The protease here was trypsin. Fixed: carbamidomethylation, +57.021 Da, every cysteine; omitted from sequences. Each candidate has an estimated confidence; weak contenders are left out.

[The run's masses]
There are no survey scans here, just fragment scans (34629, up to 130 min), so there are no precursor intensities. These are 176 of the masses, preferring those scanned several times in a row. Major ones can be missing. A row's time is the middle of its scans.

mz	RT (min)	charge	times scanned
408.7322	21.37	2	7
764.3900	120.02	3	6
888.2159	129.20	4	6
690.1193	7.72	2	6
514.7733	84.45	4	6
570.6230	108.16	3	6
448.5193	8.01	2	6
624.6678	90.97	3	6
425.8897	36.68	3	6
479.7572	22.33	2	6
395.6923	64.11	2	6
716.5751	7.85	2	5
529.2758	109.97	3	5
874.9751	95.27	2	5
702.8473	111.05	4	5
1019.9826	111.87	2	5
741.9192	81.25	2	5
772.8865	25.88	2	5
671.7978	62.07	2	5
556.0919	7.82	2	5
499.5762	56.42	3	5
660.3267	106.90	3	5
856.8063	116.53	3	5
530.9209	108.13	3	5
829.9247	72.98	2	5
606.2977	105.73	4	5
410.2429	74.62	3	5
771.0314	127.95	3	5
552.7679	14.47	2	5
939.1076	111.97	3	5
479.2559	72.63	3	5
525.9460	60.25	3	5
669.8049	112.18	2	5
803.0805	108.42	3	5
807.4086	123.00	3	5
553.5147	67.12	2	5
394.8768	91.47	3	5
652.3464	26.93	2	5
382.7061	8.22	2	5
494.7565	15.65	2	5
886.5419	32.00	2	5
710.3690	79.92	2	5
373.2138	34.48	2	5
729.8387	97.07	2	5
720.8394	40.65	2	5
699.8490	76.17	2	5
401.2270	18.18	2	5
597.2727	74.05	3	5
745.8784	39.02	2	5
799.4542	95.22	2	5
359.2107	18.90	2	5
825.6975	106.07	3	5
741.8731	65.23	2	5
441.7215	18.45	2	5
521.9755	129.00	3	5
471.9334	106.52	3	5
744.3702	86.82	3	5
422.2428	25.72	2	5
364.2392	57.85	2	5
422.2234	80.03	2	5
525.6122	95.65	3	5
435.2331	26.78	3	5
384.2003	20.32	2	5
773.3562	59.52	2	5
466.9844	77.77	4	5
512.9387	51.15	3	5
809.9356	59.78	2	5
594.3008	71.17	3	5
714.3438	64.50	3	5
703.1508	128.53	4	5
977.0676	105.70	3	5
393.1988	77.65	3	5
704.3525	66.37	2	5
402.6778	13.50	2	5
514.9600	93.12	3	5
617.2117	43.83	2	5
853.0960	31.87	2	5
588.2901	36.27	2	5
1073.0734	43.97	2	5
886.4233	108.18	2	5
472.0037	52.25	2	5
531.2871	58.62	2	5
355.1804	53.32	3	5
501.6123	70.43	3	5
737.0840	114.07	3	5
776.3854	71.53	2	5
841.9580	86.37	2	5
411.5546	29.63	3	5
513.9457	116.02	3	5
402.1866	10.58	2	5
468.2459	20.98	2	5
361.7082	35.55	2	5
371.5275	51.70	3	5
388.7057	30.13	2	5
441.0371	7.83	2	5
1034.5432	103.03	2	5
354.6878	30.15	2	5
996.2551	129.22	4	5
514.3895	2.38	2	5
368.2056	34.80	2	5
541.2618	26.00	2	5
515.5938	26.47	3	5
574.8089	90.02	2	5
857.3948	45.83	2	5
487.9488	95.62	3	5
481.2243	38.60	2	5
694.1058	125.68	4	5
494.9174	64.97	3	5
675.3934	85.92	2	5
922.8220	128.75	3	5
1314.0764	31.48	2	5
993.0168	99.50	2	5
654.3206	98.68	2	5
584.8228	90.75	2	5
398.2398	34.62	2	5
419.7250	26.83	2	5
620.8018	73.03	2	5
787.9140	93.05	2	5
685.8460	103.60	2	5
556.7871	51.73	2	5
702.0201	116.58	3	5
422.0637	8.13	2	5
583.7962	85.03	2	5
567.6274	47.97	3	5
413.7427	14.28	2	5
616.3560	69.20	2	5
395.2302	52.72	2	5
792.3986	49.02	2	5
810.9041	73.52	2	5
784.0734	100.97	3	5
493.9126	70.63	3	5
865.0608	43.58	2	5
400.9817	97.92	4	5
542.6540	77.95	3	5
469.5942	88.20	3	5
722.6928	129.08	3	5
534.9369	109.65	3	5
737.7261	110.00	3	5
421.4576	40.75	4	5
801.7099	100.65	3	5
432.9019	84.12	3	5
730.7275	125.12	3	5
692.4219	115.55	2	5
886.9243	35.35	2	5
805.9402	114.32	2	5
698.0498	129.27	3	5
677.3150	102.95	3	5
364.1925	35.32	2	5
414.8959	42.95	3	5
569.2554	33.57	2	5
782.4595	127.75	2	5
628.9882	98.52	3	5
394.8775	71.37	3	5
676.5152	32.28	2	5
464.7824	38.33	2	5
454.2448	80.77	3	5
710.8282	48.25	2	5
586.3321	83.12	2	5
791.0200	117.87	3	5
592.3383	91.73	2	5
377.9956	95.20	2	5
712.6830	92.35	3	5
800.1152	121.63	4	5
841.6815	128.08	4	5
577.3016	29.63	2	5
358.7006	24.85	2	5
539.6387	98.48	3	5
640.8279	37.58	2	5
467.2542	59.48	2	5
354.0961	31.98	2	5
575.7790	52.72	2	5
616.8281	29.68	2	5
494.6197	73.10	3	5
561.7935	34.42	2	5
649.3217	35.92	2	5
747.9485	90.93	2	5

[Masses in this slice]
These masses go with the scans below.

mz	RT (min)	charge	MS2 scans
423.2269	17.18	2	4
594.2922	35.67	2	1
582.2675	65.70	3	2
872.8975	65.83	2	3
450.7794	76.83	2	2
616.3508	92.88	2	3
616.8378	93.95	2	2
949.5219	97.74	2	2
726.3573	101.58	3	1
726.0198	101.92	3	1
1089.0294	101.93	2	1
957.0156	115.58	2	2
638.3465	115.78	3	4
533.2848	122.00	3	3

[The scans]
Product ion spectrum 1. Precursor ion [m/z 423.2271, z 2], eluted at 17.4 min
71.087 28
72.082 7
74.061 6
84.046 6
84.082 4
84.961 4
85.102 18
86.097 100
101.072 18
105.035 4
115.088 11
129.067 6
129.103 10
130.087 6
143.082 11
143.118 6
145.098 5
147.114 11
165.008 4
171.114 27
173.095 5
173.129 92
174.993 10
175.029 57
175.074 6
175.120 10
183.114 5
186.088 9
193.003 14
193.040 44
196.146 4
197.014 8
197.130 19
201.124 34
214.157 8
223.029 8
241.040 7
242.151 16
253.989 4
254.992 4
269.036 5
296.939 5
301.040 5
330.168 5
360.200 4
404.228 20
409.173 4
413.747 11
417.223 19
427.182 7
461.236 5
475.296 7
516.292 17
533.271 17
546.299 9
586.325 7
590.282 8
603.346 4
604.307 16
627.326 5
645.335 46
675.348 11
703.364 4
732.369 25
Interpretation: LGAAEGTAR (prob. 95%)
Fragment ions:
- 74.061: imm. T
- 84.046: imm. E-H2O
- 86.097: imm. L/I
- 143.118: a2
- 171.114: b2
- 175.120: y1
- 214.157: a3
- 242.151: b3
- 404.228: y4
- 533.271: y5
- 604.307: y6
- 675.348: y7
- 732.369: y8

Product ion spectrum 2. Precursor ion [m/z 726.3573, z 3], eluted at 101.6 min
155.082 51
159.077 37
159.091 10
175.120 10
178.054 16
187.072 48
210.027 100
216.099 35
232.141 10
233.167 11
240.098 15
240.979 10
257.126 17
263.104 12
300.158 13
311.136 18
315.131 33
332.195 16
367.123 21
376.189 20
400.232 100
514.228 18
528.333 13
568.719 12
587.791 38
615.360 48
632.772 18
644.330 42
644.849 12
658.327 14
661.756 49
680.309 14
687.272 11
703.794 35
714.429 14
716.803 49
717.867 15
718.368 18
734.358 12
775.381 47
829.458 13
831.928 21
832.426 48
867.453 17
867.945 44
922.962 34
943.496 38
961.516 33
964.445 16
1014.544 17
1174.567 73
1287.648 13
Interpretation: DAQQALDFICANDVSKPAGR as its M+1 isotope (prob. 99%)
Fragment ions:
- 159.077: a2
- 175.120: y1
- 187.072: b2
- 232.141: y2
- 257.126: internal-QQ
- 263.104: internal-DF
- 300.158: internal-ALD
- 315.131: b3
- 376.189: internal-LDF
- 400.232: y4
- 514.228: b5
- 528.333: y5
- 587.791: y11²⁺
- 615.360: y6
- 644.330: y12²⁺
- 714.429: y7
- 717.867: y13²⁺
- 718.368: y13²⁺ 13C
- 775.381: y14²⁺
- 829.458: y8
- 831.928: y15²⁺
- 832.426: y15²⁺ 13C
- 867.453: y16²⁺
- 922.962: y17-NH3²⁺
- 943.496: y9
- 964.445: b18-NH3²⁺
- 1014.544: y10
- 1174.567: y11
- 1287.648: y12

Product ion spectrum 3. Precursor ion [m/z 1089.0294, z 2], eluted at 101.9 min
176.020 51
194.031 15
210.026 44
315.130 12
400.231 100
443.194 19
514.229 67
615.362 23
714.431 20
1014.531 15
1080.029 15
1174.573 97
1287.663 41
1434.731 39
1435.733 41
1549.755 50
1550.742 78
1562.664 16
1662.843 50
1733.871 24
Interpretation: DAQQALDFICANDVSKPAGR as its M+1 isotope (prob. 99%)
Fragment ions:
- 315.130: b3
- 400.231: y4
- 443.194: b4
- 514.229: b5
- 615.362: y6
- 714.431: y7
- 1014.531: y10
- 1080.029: precursor-NH3²⁺
- 1174.573: y11
- 1287.663: y12
- 1434.731: y13
- 1435.733: y13 13C
- 1549.755: y14
- 1662.843: y15
- 1733.871: y16

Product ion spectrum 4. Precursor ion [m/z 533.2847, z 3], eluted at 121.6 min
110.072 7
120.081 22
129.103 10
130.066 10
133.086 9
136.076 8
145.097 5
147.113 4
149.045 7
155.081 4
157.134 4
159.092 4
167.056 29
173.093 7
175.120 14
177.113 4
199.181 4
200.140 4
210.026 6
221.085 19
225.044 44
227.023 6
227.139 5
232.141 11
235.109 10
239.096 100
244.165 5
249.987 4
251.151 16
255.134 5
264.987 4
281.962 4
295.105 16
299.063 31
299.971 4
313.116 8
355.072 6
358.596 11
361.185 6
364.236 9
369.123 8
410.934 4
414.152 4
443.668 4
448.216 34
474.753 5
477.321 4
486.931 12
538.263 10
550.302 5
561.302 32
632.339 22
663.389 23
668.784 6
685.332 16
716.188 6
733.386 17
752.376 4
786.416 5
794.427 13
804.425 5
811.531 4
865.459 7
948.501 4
Interpretation: LHILGEMATALSEGR (prob. 99%)
Fragment ions:
- 110.072: imm. H
- 175.120: y1
- 232.141: y2
- 251.151: b2
- 361.185: y3
- 364.236: b3
- 448.216: y4
- 474.753: b9-H2O²⁺
- 477.321: b4
- 561.302: y5
- 632.339: y6
- 663.389: b6
- 733.386: y7
- 786.416: y8-H2O
- 794.427: b7
- 804.425: y8
- 865.459: b8
- 948.501: b9-H2O

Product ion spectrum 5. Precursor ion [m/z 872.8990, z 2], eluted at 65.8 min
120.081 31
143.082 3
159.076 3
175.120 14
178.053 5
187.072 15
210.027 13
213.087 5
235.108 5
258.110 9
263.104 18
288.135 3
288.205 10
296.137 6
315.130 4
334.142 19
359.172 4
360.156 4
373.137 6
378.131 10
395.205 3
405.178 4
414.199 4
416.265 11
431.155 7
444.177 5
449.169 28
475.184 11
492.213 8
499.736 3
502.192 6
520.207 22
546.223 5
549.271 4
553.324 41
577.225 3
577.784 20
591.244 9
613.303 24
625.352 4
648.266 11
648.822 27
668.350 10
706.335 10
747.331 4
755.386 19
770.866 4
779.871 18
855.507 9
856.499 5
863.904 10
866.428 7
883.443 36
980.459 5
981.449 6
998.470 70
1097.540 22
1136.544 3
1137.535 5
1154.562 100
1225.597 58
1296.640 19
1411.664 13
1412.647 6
Interpretation: ADFDAAGVDQSDHQIR (prob. 99%)
Fragment ions:
- 120.081: imm. F
- 143.082: internal-AA
- 159.076: a2
- 175.120: y1
- 187.072: b2
- 235.108: internal-DF-CO
- 258.110: internal-DAA
- 263.104: internal-DF
- 288.205: y2
- 315.130: internal-DAAG
- 334.142: b3
- 378.131: internal-DFD
- 405.178: internal-FDAA
- 416.265: y3
- 431.155: b4-H2O
- 449.169: b4
- 492.213: a5
- 499.736: y8²⁺
- 502.192: b5-H2O
- 520.207: b5
- 549.271: y9²⁺
- 553.324: y4
- 577.784: y10²⁺
- 591.244: b6
- 613.303: y11²⁺
- 648.266: b7
- 648.822: y12²⁺
- 668.350: y5
- 706.335: y13²⁺
- 747.331: b8
- 755.386: y6
- 770.866: y14-H2O²⁺
- 779.871: y14²⁺
- 863.904: precursor-H2O²⁺
- 883.443: y7
- 980.459: y8-H2O
- 981.449: y8-NH3
- 998.470: y8
- 1097.540: y9
- 1136.544: y10-H2O
- 1137.535: y10-NH3
- 1154.562: y10
- 1225.597: y11
- 1296.640: y12
- 1411.664: y13

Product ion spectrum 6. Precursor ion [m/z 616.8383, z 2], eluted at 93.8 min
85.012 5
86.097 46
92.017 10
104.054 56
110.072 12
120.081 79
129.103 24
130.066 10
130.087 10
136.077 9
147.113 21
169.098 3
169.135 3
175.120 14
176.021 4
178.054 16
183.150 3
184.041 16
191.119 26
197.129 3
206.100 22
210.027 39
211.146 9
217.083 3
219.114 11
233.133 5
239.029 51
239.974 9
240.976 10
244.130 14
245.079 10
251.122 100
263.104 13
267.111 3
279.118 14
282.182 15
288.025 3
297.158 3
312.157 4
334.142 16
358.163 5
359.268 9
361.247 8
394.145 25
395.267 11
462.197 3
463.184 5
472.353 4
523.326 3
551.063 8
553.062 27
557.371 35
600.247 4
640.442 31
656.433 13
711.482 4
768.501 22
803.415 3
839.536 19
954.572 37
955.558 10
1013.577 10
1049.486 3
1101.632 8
Interpretation: MFDAGAPAILVK (prob. 99%)
Fragment ions:
- 86.097: imm. L/I
- 104.054: imm. M
- 120.081: imm. F
- 129.103: y1-H2O
- 130.087: y1-NH3
- 147.113: y1
- 169.098: internal-AP
- 251.122: a2
- 263.104: internal-FD
- 279.118: b2
- 282.182: internal-PAI
- 297.158: internal-AGAP
- 359.268: y3
- 394.145: b3
- 395.267: internal-PAIL
- 472.353: y4
- 640.442: y6
- 711.482: y7
- 768.501: y8
- 839.536: y9
- 954.572: y10
- 1101.632: y11
Probably co-isolated: FADEIVPVTIK (2+, m/z 616.35): b2 219.114, b3 334.142, y3 361.247, b4 463.184, y5 557.371, y6 656.433

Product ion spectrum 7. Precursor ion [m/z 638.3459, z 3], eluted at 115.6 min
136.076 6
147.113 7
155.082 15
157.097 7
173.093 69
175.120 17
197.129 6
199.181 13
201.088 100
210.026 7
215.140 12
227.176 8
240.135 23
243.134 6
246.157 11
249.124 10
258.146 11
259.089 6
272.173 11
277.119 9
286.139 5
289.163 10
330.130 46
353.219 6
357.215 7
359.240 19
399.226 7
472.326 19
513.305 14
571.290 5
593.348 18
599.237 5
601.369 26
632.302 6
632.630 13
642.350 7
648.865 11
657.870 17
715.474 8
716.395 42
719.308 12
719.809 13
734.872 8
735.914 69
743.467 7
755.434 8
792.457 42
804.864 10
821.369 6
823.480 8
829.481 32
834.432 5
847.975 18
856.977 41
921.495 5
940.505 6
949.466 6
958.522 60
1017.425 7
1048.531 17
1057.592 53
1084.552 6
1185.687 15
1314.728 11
Interpretation: AEELGVEKVELDELLAR (prob. 99%)
Fragment ions:
- 157.097: internal-GV
- 173.093: a2
- 175.120: y1
- 199.181: internal-LL-CO
- 201.088: b2
- 215.140: internal-EL-CO
- 227.176: internal-LL
- 240.135: internal-EK-H2O
- 243.134: internal-EL
- 246.157: y2
- 258.146: internal-EK
- 286.139: internal-GVE
- 330.130: b3
- 357.215: internal-VEK
- 359.240: y3
- 399.226: internal-ELGV
- 472.326: y4
- 593.348: y10²⁺
- 601.369: y5
- 648.865: y11-H2O²⁺
- 657.870: y11²⁺
- 716.395: y6
- 735.914: y13²⁺
- 792.457: y14²⁺
- 829.481: y7
- 847.975: y15-H2O²⁺
- 856.977: y15²⁺
- 921.495: y16²⁺
- 940.505: y8-H2O
- 958.522: y8
- 1057.592: y9
- 1084.552: b10
- 1185.687: y10
- 1314.728: y11

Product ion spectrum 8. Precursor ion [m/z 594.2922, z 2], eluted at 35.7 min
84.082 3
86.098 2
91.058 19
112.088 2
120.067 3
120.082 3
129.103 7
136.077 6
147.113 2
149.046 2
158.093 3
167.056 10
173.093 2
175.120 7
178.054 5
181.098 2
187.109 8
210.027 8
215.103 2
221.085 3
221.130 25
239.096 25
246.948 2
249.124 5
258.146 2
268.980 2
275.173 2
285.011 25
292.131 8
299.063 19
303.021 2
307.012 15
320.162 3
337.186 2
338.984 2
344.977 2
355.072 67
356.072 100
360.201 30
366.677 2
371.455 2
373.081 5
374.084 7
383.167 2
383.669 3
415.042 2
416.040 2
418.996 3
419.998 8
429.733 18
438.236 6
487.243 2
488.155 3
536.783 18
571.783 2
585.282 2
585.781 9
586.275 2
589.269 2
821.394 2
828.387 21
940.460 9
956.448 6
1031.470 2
Interpretation: DVDRLNDAGGR (prob. 90%)
Fragment ions:
- 86.098: imm. L/I
- 112.088: imm. R-NH3
- 158.093: y1-NH3
- 175.120: y1
- 187.109: a2
- 215.103: b2
- 360.201: y4
- 429.733: y8²⁺
- 487.243: y9²⁺
- 536.783: y10²⁺
- 585.282: precursor-H2O²⁺
- 585.781: precursor-NH3²⁺
- 589.269: y6
- 828.387: b7
- 956.448: b9

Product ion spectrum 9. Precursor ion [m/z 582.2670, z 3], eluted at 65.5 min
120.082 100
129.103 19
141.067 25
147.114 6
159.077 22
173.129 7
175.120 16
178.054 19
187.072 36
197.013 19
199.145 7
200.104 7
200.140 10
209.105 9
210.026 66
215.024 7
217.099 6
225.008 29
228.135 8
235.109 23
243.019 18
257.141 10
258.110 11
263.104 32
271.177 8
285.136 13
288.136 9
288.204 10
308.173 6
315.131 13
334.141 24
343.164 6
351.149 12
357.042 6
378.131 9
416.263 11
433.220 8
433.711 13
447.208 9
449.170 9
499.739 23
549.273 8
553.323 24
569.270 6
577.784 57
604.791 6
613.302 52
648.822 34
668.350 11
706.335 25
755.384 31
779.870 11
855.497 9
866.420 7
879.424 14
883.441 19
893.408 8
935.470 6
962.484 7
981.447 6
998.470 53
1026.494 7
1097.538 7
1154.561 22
Same neutral mass as scan 5, in a different charge state and at about the same time. The peaks in common include that scan's y9, y9²⁺, y10, y10²⁺, y11²⁺, y12²⁺, y13²⁺ and y14²⁺.
Interpretation: ADFDAAGVDQSDHQIR (prob. 99%)
Fragment ions:
- 120.082: imm. F
- 159.077: a2
- 175.120: y1
- 187.072: b2
- 200.104: internal-AAG
- 228.135: internal-AGV
- 235.109: internal-DF-CO
- 258.110: internal-DAA
- 263.104: internal-DF
- 271.177: y2-NH3
- 288.204: y2
- 315.131: internal-DAAG
- 334.141: b3
- 343.164: internal-VDQ
- 378.131: internal-DFD
- 416.263: y3
- 433.220: y7-H2O²⁺
- 433.711: y7-NH3²⁺
- 449.170: b4
- 499.739: y8²⁺
- 549.273: y9²⁺
- 553.323: y4
- 569.270: y10-NH3²⁺
- 577.784: y10²⁺
- 604.791: y11-NH3²⁺
- 613.302: y11²⁺
- 648.822: y12²⁺
- 668.350: y5
- 706.335: y13²⁺
- 755.384: y6
- 779.870: y14²⁺
- 866.420: y7-NH3
- 883.441: y7
- 981.447: y8-NH3
- 998.470: y8
- 1097.538: y9
- 1154.561: y10

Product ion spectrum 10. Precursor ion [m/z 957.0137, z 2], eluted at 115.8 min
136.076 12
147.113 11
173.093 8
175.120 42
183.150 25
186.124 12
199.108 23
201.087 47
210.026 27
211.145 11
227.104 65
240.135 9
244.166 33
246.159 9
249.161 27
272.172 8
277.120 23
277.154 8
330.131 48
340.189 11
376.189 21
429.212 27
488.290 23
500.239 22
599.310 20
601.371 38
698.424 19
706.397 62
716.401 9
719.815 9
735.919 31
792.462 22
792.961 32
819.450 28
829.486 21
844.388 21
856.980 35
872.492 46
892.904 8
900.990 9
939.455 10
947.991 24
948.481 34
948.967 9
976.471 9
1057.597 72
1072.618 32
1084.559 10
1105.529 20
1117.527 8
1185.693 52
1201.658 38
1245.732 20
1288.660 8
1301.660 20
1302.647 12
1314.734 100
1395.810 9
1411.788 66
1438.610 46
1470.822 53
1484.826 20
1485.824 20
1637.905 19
The same neutral mass as scan 7, at another charge and at about the same time. Shared peaks include that scan's y6, y7, y9, y10, y11, y13²⁺, y14²⁺ and y15²⁺.
Interpretation: AEELGVEKVELDELLAR (prob. 99%)
Fragment ions:
- 173.093: a2
- 175.120: y1
- 201.087: b2
- 246.159: y2
- 330.131: b3
- 500.239: b5
- 599.310: b6
- 601.371: y5
- 716.401: y6
- 735.919: y13²⁺
- 792.462: y14²⁺
- 792.961: y14²⁺ 13C
- 829.486: y7
- 856.980: y15²⁺
- 1057.597: y9
- 1084.559: b10
- 1185.693: y10
- 1314.734: y11
- 1395.810: y12-H2O
- 1470.822: y13

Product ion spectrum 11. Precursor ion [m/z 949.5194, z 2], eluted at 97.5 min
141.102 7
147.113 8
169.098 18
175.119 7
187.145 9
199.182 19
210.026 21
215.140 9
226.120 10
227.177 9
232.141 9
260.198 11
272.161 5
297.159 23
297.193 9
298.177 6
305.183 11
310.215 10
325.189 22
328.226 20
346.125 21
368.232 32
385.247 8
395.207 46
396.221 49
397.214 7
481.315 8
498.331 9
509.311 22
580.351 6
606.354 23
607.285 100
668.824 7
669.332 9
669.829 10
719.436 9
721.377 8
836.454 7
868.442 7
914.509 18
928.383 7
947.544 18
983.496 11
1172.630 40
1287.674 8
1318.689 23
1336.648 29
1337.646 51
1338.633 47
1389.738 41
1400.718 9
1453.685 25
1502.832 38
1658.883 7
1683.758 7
Interpretation: APAGVIADQQEVITSLSAK (prob. 99%)
Fragment ions:
- 141.102: a2
- 147.113: y1
- 169.098: b2
- 226.120: internal-PAG
- 272.161: internal-LSA
- 297.159: b4
- 305.183: y3
- 325.189: internal-PAGV
- 368.232: a5
- 396.221: b5
- 481.315: a6
- 509.311: b6
- 580.351: b7
- 606.354: y6
- 719.436: y7
- 947.544: y9
- 1318.689: y12
- 1389.738: y13
- 1502.832: y14
- 1658.883: y16

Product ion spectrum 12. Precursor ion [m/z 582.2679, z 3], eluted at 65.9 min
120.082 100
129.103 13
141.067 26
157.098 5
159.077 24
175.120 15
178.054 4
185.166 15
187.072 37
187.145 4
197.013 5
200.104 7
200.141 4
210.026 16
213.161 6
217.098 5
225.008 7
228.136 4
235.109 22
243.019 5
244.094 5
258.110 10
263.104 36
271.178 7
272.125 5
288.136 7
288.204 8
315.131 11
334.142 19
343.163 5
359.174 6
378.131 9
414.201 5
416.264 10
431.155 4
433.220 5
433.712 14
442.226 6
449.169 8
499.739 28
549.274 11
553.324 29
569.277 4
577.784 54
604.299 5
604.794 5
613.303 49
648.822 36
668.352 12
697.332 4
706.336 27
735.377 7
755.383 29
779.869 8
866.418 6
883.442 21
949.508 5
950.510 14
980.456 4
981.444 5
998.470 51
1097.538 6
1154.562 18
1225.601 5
Same neutral mass as scan 5, in a different charge state and at about the same time. Shared peaks include that scan's y9²⁺, y10, y10²⁺, y11, y11²⁺, y12²⁺, y13²⁺ and y14²⁺.
Interpretation: ADFDAAGVDQSDHQIR (prob. 99%)
Fragment ions:
- 120.082: imm. F
- 129.103: internal-GV-CO
- 157.098: internal-GV
- 159.077: a2
- 175.120: y1
- 187.072: b2
- 200.104: internal-AAG
- 228.136: internal-AGV
- 235.109: internal-DF-CO
- 244.094: internal-DQ
- 258.110: internal-DAA
- 263.104: internal-DF
- 271.178: y2-NH3
- 272.125: internal-GVD
- 288.204: y2
- 315.131: internal-DAAG
- 334.142: b3
- 343.163: internal-VDQ
- 378.131: internal-DFD
- 416.264: y3
- 431.155: b4-H2O
- 433.220: y7-H2O²⁺
- 433.712: y7-NH3²⁺
- 442.226: y7²⁺
- 449.169: b4
- 499.739: y8²⁺
- 549.274: y9²⁺
- 553.324: y4
- 569.277: y10-NH3²⁺
- 577.784: y10²⁺
- 604.299: y11-H2O²⁺
- 604.794: y11-NH3²⁺
- 613.303: y11²⁺
- 648.822: y12²⁺
- 668.352: y5
- 697.332: y13-H2O²⁺
- 706.336: y13²⁺
- 755.383: y6
- 779.869: y14²⁺
- 866.418: y7-NH3
- 883.442: y7
- 980.456: y8-H2O
- 981.444: y8-NH3
- 998.470: y8
- 1097.538: y9
- 1154.562: y10
- 1225.601: y11

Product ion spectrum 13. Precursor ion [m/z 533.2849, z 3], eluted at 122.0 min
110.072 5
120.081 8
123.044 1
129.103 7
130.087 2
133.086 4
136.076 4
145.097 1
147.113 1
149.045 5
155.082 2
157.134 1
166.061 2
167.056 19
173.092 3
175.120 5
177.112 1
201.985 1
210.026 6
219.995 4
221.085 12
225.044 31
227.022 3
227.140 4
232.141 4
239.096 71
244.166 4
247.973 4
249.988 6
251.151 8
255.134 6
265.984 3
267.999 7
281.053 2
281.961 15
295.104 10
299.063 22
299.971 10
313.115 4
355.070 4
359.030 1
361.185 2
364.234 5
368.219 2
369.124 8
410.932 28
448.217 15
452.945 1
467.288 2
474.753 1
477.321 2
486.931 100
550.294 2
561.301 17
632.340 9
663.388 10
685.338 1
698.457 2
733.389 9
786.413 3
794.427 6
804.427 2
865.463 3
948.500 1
The same precursor as scan 4 and at about the same time. The peaks in common include scan 4's y1, y2, y3, y4, y5, y6, y7 and y8.
Interpretation: LHILGEMATALSEGR (prob. 99%)
Fragment ions:
- 110.072: imm. H
- 175.120: y1
- 232.141: y2
- 251.151: b2
- 361.185: y3
- 364.234: b3
- 448.217: y4
- 474.753: b9-H2O²⁺
- 477.321: b4
- 561.301: y5
- 632.340: y6
- 663.388: b6
- 733.389: y7
- 786.413: y8-H2O
- 794.427: b7
- 804.427: y8
- 865.463: b8
- 948.500: b9-H2O

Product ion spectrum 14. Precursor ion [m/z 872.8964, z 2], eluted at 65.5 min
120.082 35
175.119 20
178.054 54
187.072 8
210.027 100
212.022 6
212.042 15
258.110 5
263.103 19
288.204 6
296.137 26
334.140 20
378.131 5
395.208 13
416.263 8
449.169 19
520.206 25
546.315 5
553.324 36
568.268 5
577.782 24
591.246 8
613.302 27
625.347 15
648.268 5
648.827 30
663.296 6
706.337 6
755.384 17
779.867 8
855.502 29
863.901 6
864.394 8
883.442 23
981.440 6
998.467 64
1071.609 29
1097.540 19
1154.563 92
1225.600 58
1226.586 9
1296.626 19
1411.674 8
The same neutral mass as scan 9, in a different charge state and at about the same time. Recurring here: that scan's y8, y9, y10, y10²⁺, y11²⁺, y12²⁺, y13²⁺ and y14²⁺.
Interpretation: ADFDAAGVDQSDHQIR (prob. 99%)
Fragment ions:
- 120.082: imm. F
- 175.119: y1
- 187.072: b2
- 258.110: internal-DAA
- 263.103: internal-DF
- 288.204: y2
- 334.140: b3
- 378.131: internal-DFD
- 416.263: y3
- 449.169: b4
- 520.206: b5
- 553.324: y4
- 577.782: y10²⁺
- 591.246: b6
- 613.302: y11²⁺
- 648.268: b7
- 648.827: y12²⁺
- 706.337: y13²⁺
- 755.384: y6
- 779.867: y14²⁺
- 863.901: precursor-H2O²⁺
- 864.394: precursor-NH3²⁺
- 883.442: y7
- 981.440: y8-NH3
- 998.467: y8
- 1097.540: y9
- 1154.563: y10
- 1225.600: y11
- 1296.626: y12
- 1411.674: y13

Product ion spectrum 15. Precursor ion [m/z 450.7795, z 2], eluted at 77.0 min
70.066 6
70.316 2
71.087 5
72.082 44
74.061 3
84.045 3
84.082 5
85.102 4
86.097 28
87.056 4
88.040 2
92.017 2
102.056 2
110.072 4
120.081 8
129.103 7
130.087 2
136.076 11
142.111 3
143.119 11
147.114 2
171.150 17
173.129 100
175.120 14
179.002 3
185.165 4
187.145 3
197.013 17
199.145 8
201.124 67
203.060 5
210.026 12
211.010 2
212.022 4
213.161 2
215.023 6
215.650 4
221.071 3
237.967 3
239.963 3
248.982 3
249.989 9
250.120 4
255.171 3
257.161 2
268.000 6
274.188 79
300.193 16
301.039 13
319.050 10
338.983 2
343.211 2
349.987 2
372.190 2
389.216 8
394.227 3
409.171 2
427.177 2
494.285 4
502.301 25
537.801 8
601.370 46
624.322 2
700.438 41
Interpretation: SLVVIDVR (prob. 99%)
Fragment ions:
- 72.082: imm. V
- 86.097: imm. L/I
- 88.040: imm. D
- 171.150: internal-VV-CO
- 173.129: a2
- 175.120: y1
- 185.165: internal-LV-CO
- 199.145: internal-VV
- 201.124: b2
- 213.161: internal-LV
- 257.161: y2-NH3
- 274.188: y2
- 300.193: b3
- 372.190: y3-NH3
- 389.216: y3
- 502.301: y4
- 601.370: y5
- 700.438: y6

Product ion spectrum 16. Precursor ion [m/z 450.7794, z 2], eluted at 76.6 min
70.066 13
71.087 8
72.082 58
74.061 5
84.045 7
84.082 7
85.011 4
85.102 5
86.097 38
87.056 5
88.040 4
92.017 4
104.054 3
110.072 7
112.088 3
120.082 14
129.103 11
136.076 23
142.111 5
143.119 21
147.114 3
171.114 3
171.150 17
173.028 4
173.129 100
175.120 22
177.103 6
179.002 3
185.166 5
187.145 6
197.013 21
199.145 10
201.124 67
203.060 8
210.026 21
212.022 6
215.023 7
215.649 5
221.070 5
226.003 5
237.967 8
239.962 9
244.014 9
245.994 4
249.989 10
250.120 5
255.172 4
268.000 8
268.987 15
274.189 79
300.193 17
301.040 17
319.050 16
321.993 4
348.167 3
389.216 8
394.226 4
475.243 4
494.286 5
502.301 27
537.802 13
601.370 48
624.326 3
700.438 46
Same precursor as scan 15 and at about the same time. Recurring here: scan 15's b2, b3, y1, y2, y3, y4, y5 and y6.
Interpretation: SLVVIDVR (prob. 99%)
Fragment ions:
- 72.082: imm. V
- 86.097: imm. L/I
- 88.040: imm. D
- 112.088: imm. R-NH3
- 171.150: internal-VV-CO
- 173.129: a2
- 175.120: y1
- 199.145: internal-VV
- 201.124: b2
- 274.189: y2
- 300.193: b3
- 389.216: y3
- 502.301: y4
- 601.370: y5
- 700.438: y6

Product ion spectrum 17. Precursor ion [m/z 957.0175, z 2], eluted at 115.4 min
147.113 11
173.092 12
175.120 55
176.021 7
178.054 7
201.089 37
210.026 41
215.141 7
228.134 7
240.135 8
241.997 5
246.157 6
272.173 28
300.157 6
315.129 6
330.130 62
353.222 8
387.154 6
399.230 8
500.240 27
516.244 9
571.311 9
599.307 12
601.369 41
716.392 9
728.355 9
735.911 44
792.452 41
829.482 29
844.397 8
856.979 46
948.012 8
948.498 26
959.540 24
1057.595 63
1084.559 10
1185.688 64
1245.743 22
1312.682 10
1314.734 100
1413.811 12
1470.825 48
Same neutral mass as scan 7, in a different charge state and at about the same time. The peaks in common include scan 7's y6, y7, y9, y10, y11, y13²⁺, y14²⁺ and y15²⁺.
Interpretation: AEELGVEKVELDELLAR (prob. 99%)
Fragment ions:
- 173.092: a2
- 175.120: y1
- 201.089: b2
- 246.157: y2
- 300.157: internal-ELG
- 330.130: b3
- 500.240: b5
- 571.311: a6
- 599.307: b6
- 601.369: y5
- 716.392: y6
- 728.355: b7
- 735.911: y13²⁺
- 792.452: y14²⁺
- 829.482: y7
- 856.979: y15²⁺
- 948.012: precursor-H2O²⁺
- 948.498: precursor-NH3²⁺
- 1057.595: y9
- 1084.559: b10
- 1185.688: y10
- 1312.682: b12
- 1314.734: y11
- 1413.811: y12
- 1470.825: y13

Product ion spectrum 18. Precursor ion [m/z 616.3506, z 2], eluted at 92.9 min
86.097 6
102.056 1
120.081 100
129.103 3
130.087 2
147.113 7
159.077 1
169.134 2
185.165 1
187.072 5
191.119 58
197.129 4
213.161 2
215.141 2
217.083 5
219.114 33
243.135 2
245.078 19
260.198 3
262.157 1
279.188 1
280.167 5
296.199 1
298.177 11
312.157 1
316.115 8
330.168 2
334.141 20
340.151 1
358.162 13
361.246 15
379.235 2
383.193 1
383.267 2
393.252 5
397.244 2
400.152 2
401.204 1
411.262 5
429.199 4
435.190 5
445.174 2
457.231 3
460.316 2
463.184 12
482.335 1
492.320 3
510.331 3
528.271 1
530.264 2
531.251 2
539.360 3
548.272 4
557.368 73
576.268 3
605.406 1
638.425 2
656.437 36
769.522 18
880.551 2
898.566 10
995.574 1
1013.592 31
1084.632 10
Interpretation: FADEIVPVTIK (prob. 99%)
Fragment ions:
- 86.097: imm. L/I
- 102.056: imm. E
- 120.081: imm. F
- 129.103: y1-H2O
- 130.087: y1-NH3
- 147.113: y1
- 159.077: internal-AD-CO
- 169.134: internal-VP-CO
- 185.165: internal-IV-CO
- 187.072: internal-AD
- 191.119: a2
- 197.129: internal-VP
- 213.161: internal-IV
- 215.141: internal-TI
- 217.083: internal-DE-CO
- 219.114: b2
- 243.135: internal-EI
- 245.078: internal-DE
- 260.198: y2
- 279.188: y5²⁺
- 280.167: internal-PVT-H2O
- 296.199: internal-VPV
- 298.177: internal-PVT
- 316.115: internal-ADE
- 334.141: b3
- 340.151: internal-DEI-H2O
- 358.162: internal-DEI
- 361.246: y3
- 397.244: internal-VPVT
- 411.262: internal-PVTI
- 429.199: internal-ADEI
- 435.190: a4
- 445.174: b4-H2O
- 457.231: internal-DEIV
- 460.316: y4
- 463.184: b4
- 539.360: y5-H2O
- 548.272: a5
- 557.368: y5
- 576.268: b5
- 638.425: y6-H2O
- 656.437: y6
- 769.522: y7
- 880.551: y8-H2O
- 898.566: y8
- 995.574: y9-H2O
- 1013.592: y9
- 1084.632: y10

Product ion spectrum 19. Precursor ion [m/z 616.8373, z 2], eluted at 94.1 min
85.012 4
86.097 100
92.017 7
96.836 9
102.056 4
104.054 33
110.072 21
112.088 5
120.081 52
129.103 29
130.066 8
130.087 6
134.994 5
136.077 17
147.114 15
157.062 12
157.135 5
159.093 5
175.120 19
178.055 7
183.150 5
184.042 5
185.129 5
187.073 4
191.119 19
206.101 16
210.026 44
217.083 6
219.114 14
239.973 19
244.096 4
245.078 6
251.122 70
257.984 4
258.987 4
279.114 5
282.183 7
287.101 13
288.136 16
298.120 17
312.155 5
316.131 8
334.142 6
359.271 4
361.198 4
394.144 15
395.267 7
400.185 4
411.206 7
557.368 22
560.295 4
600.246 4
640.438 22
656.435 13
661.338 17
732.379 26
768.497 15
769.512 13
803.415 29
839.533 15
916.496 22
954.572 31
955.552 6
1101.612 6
Same precursor as scan 6 and at about the same time. Recurring here: scan 6's b3, y1, y3, y6, y8, y9, y10 and y11.
Interpretation: MFDAGAPAILVK (prob. 99%)
Fragment ions:
- 86.097: imm. L/I
- 104.054: imm. M
- 120.081: imm. F
- 129.103: y1-H2O
- 130.087: y1-NH3
- 147.114: y1
- 157.135: internal-AI-CO
- 185.129: internal-AI
- 187.073: internal-DA
- 251.122: a2
- 279.114: b2
- 282.183: internal-PAI
- 334.142: internal-FDA
- 359.271: y3
- 394.144: b3
- 395.267: internal-PAIL
- 640.438: y6
- 768.497: y8
- 839.533: y9
- 954.572: y10
- 1101.612: y11

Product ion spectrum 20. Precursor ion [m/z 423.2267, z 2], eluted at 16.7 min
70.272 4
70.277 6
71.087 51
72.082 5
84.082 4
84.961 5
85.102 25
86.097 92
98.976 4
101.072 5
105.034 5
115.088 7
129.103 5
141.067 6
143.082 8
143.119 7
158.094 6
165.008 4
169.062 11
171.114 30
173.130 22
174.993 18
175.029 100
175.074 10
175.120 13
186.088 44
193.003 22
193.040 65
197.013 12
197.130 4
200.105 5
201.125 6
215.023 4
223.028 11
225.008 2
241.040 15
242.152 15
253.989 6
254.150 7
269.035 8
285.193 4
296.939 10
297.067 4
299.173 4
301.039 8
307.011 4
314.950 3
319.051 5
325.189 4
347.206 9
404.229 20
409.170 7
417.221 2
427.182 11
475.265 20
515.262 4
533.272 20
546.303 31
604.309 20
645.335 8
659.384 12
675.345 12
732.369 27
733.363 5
The same precursor as scan 1. The peaks in common include scan 1's b2, b3, y1, y4, y5, y6, y7 and y8.
Interpretation: LGAAEGTAR (prob. 99%)
Fragment ions:
- 86.097: imm. L/I
- 143.119: a2
- 158.094: y1-NH3
- 171.114: b2
- 175.120: y1
- 200.105: internal-GAA
- 242.152: b3
- 347.206: y3
- 404.229: y4
- 515.262: y5-H2O
- 533.272: y5
- 604.309: y6
- 675.345: y7
- 732.369: y8

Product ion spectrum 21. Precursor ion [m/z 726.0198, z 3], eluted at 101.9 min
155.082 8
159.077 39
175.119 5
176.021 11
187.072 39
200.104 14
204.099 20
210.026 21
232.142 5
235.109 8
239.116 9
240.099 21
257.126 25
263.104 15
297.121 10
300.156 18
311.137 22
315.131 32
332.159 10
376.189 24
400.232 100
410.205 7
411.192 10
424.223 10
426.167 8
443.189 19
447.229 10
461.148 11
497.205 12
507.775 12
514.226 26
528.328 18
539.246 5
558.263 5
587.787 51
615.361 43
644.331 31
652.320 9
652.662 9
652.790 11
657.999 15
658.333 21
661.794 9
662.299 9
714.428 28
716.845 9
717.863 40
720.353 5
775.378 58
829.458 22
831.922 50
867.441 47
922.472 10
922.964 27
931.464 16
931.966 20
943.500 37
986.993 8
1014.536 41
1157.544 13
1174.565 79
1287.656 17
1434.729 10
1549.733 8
Interpretation: DAQQALDFICANDVSKPAGR (prob. 99%)
Fragment ions:
- 159.077: a2
- 175.119: y1
- 187.072: b2
- 200.104: internal-AQ
- 232.142: y2
- 235.109: internal-DF-CO
- 257.126: internal-QQ
- 263.104: internal-DF
- 297.121: b3-H2O
- 300.156: internal-ALD
- 315.131: b3
- 376.189: internal-LDF
- 400.232: y4
- 426.167: b4-NH3
- 443.189: b4
- 447.229: internal-ALDF
- 461.148: internal-CAND
- 497.205: b5-NH3
- 507.775: y10²⁺
- 514.226: b5
- 528.328: y5
- 587.787: y11²⁺
- 615.361: y6
- 644.331: y12²⁺
- 714.428: y7
- 717.863: y13²⁺
- 720.353: precursor-NH3³⁺
- 775.378: y14²⁺
- 829.458: y8
- 831.922: y15²⁺
- 867.441: y16²⁺
- 922.472: y17-H2O²⁺
- 922.964: y17-NH3²⁺
- 931.464: y17²⁺
- 931.966: y17²⁺ 13C
- 943.500: y9
- 986.993: y18-NH3²⁺
- 1014.536: y10
- 1157.544: y11-NH3
- 1174.565: y11
- 1287.656: y12
- 1434.729: y13
- 1549.733: y14

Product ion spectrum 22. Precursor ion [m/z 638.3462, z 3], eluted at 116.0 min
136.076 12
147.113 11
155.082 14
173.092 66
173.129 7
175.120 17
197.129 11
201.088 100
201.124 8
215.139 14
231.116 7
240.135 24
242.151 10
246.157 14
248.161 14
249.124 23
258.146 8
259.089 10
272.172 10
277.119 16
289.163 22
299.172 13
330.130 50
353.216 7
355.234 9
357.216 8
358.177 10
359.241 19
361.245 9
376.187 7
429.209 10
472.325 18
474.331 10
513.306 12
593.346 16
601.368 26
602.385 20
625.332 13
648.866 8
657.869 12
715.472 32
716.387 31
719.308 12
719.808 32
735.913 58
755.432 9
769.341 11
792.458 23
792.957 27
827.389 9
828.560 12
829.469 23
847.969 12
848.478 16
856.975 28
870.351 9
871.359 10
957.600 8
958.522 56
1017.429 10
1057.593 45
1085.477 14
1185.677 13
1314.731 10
Same precursor as scan 7 and at about the same time. Recurring here: that scan's y9, y10, y10²⁺, y11, y11²⁺, y13²⁺, y14²⁺ and y15²⁺.
Interpretation: AEELGVEKVELDELLAR (prob. 99%)
Fragment ions:
- 173.092: a2
- 175.120: y1
- 201.088: b2
- 240.135: internal-EK-H2O
- 246.157: y2
- 258.146: internal-EK
- 330.130: b3
- 357.216: internal-VEK
- 359.241: y3
- 472.325: y4
- 593.346: y10²⁺
- 601.368: y5
- 648.866: y11-H2O²⁺
- 657.869: y11²⁺
- 735.913: y13²⁺
- 792.458: y14²⁺
- 792.957: y14²⁺ 13C
- 847.969: y15-H2O²⁺
- 848.478: y15-H2O²⁺ 13C
- 856.975: y15²⁺
- 958.522: y8
- 1057.593: y9
- 1185.677: y10
- 1314.731: y11

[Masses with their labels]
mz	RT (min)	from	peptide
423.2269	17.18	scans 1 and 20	LGAAEGTAR
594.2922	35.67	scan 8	DVDRLNDAGGR
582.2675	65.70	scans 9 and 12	ADFDAAGVDQSDHQIR
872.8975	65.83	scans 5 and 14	ADFDAAGVDQSDHQIR
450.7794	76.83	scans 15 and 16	SLVVIDVR
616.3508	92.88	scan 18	FADEIVPVTIK
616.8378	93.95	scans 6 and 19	MFDAGAPAILVK
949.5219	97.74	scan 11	APAGVIADQQEVITSLSAK
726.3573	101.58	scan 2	DAQQALDFICANDVSKPAGR as its M+1 isotope
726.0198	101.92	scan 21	DAQQALDFICANDVSKPAGR
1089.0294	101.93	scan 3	DAQQALDFICANDVSKPAGR as its M+1 isotope
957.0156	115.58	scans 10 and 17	AEELGVEKVELDELLAR
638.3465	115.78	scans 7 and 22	AEELGVEKVELDELLAR
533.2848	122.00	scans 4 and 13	LHILGEMATALSEGR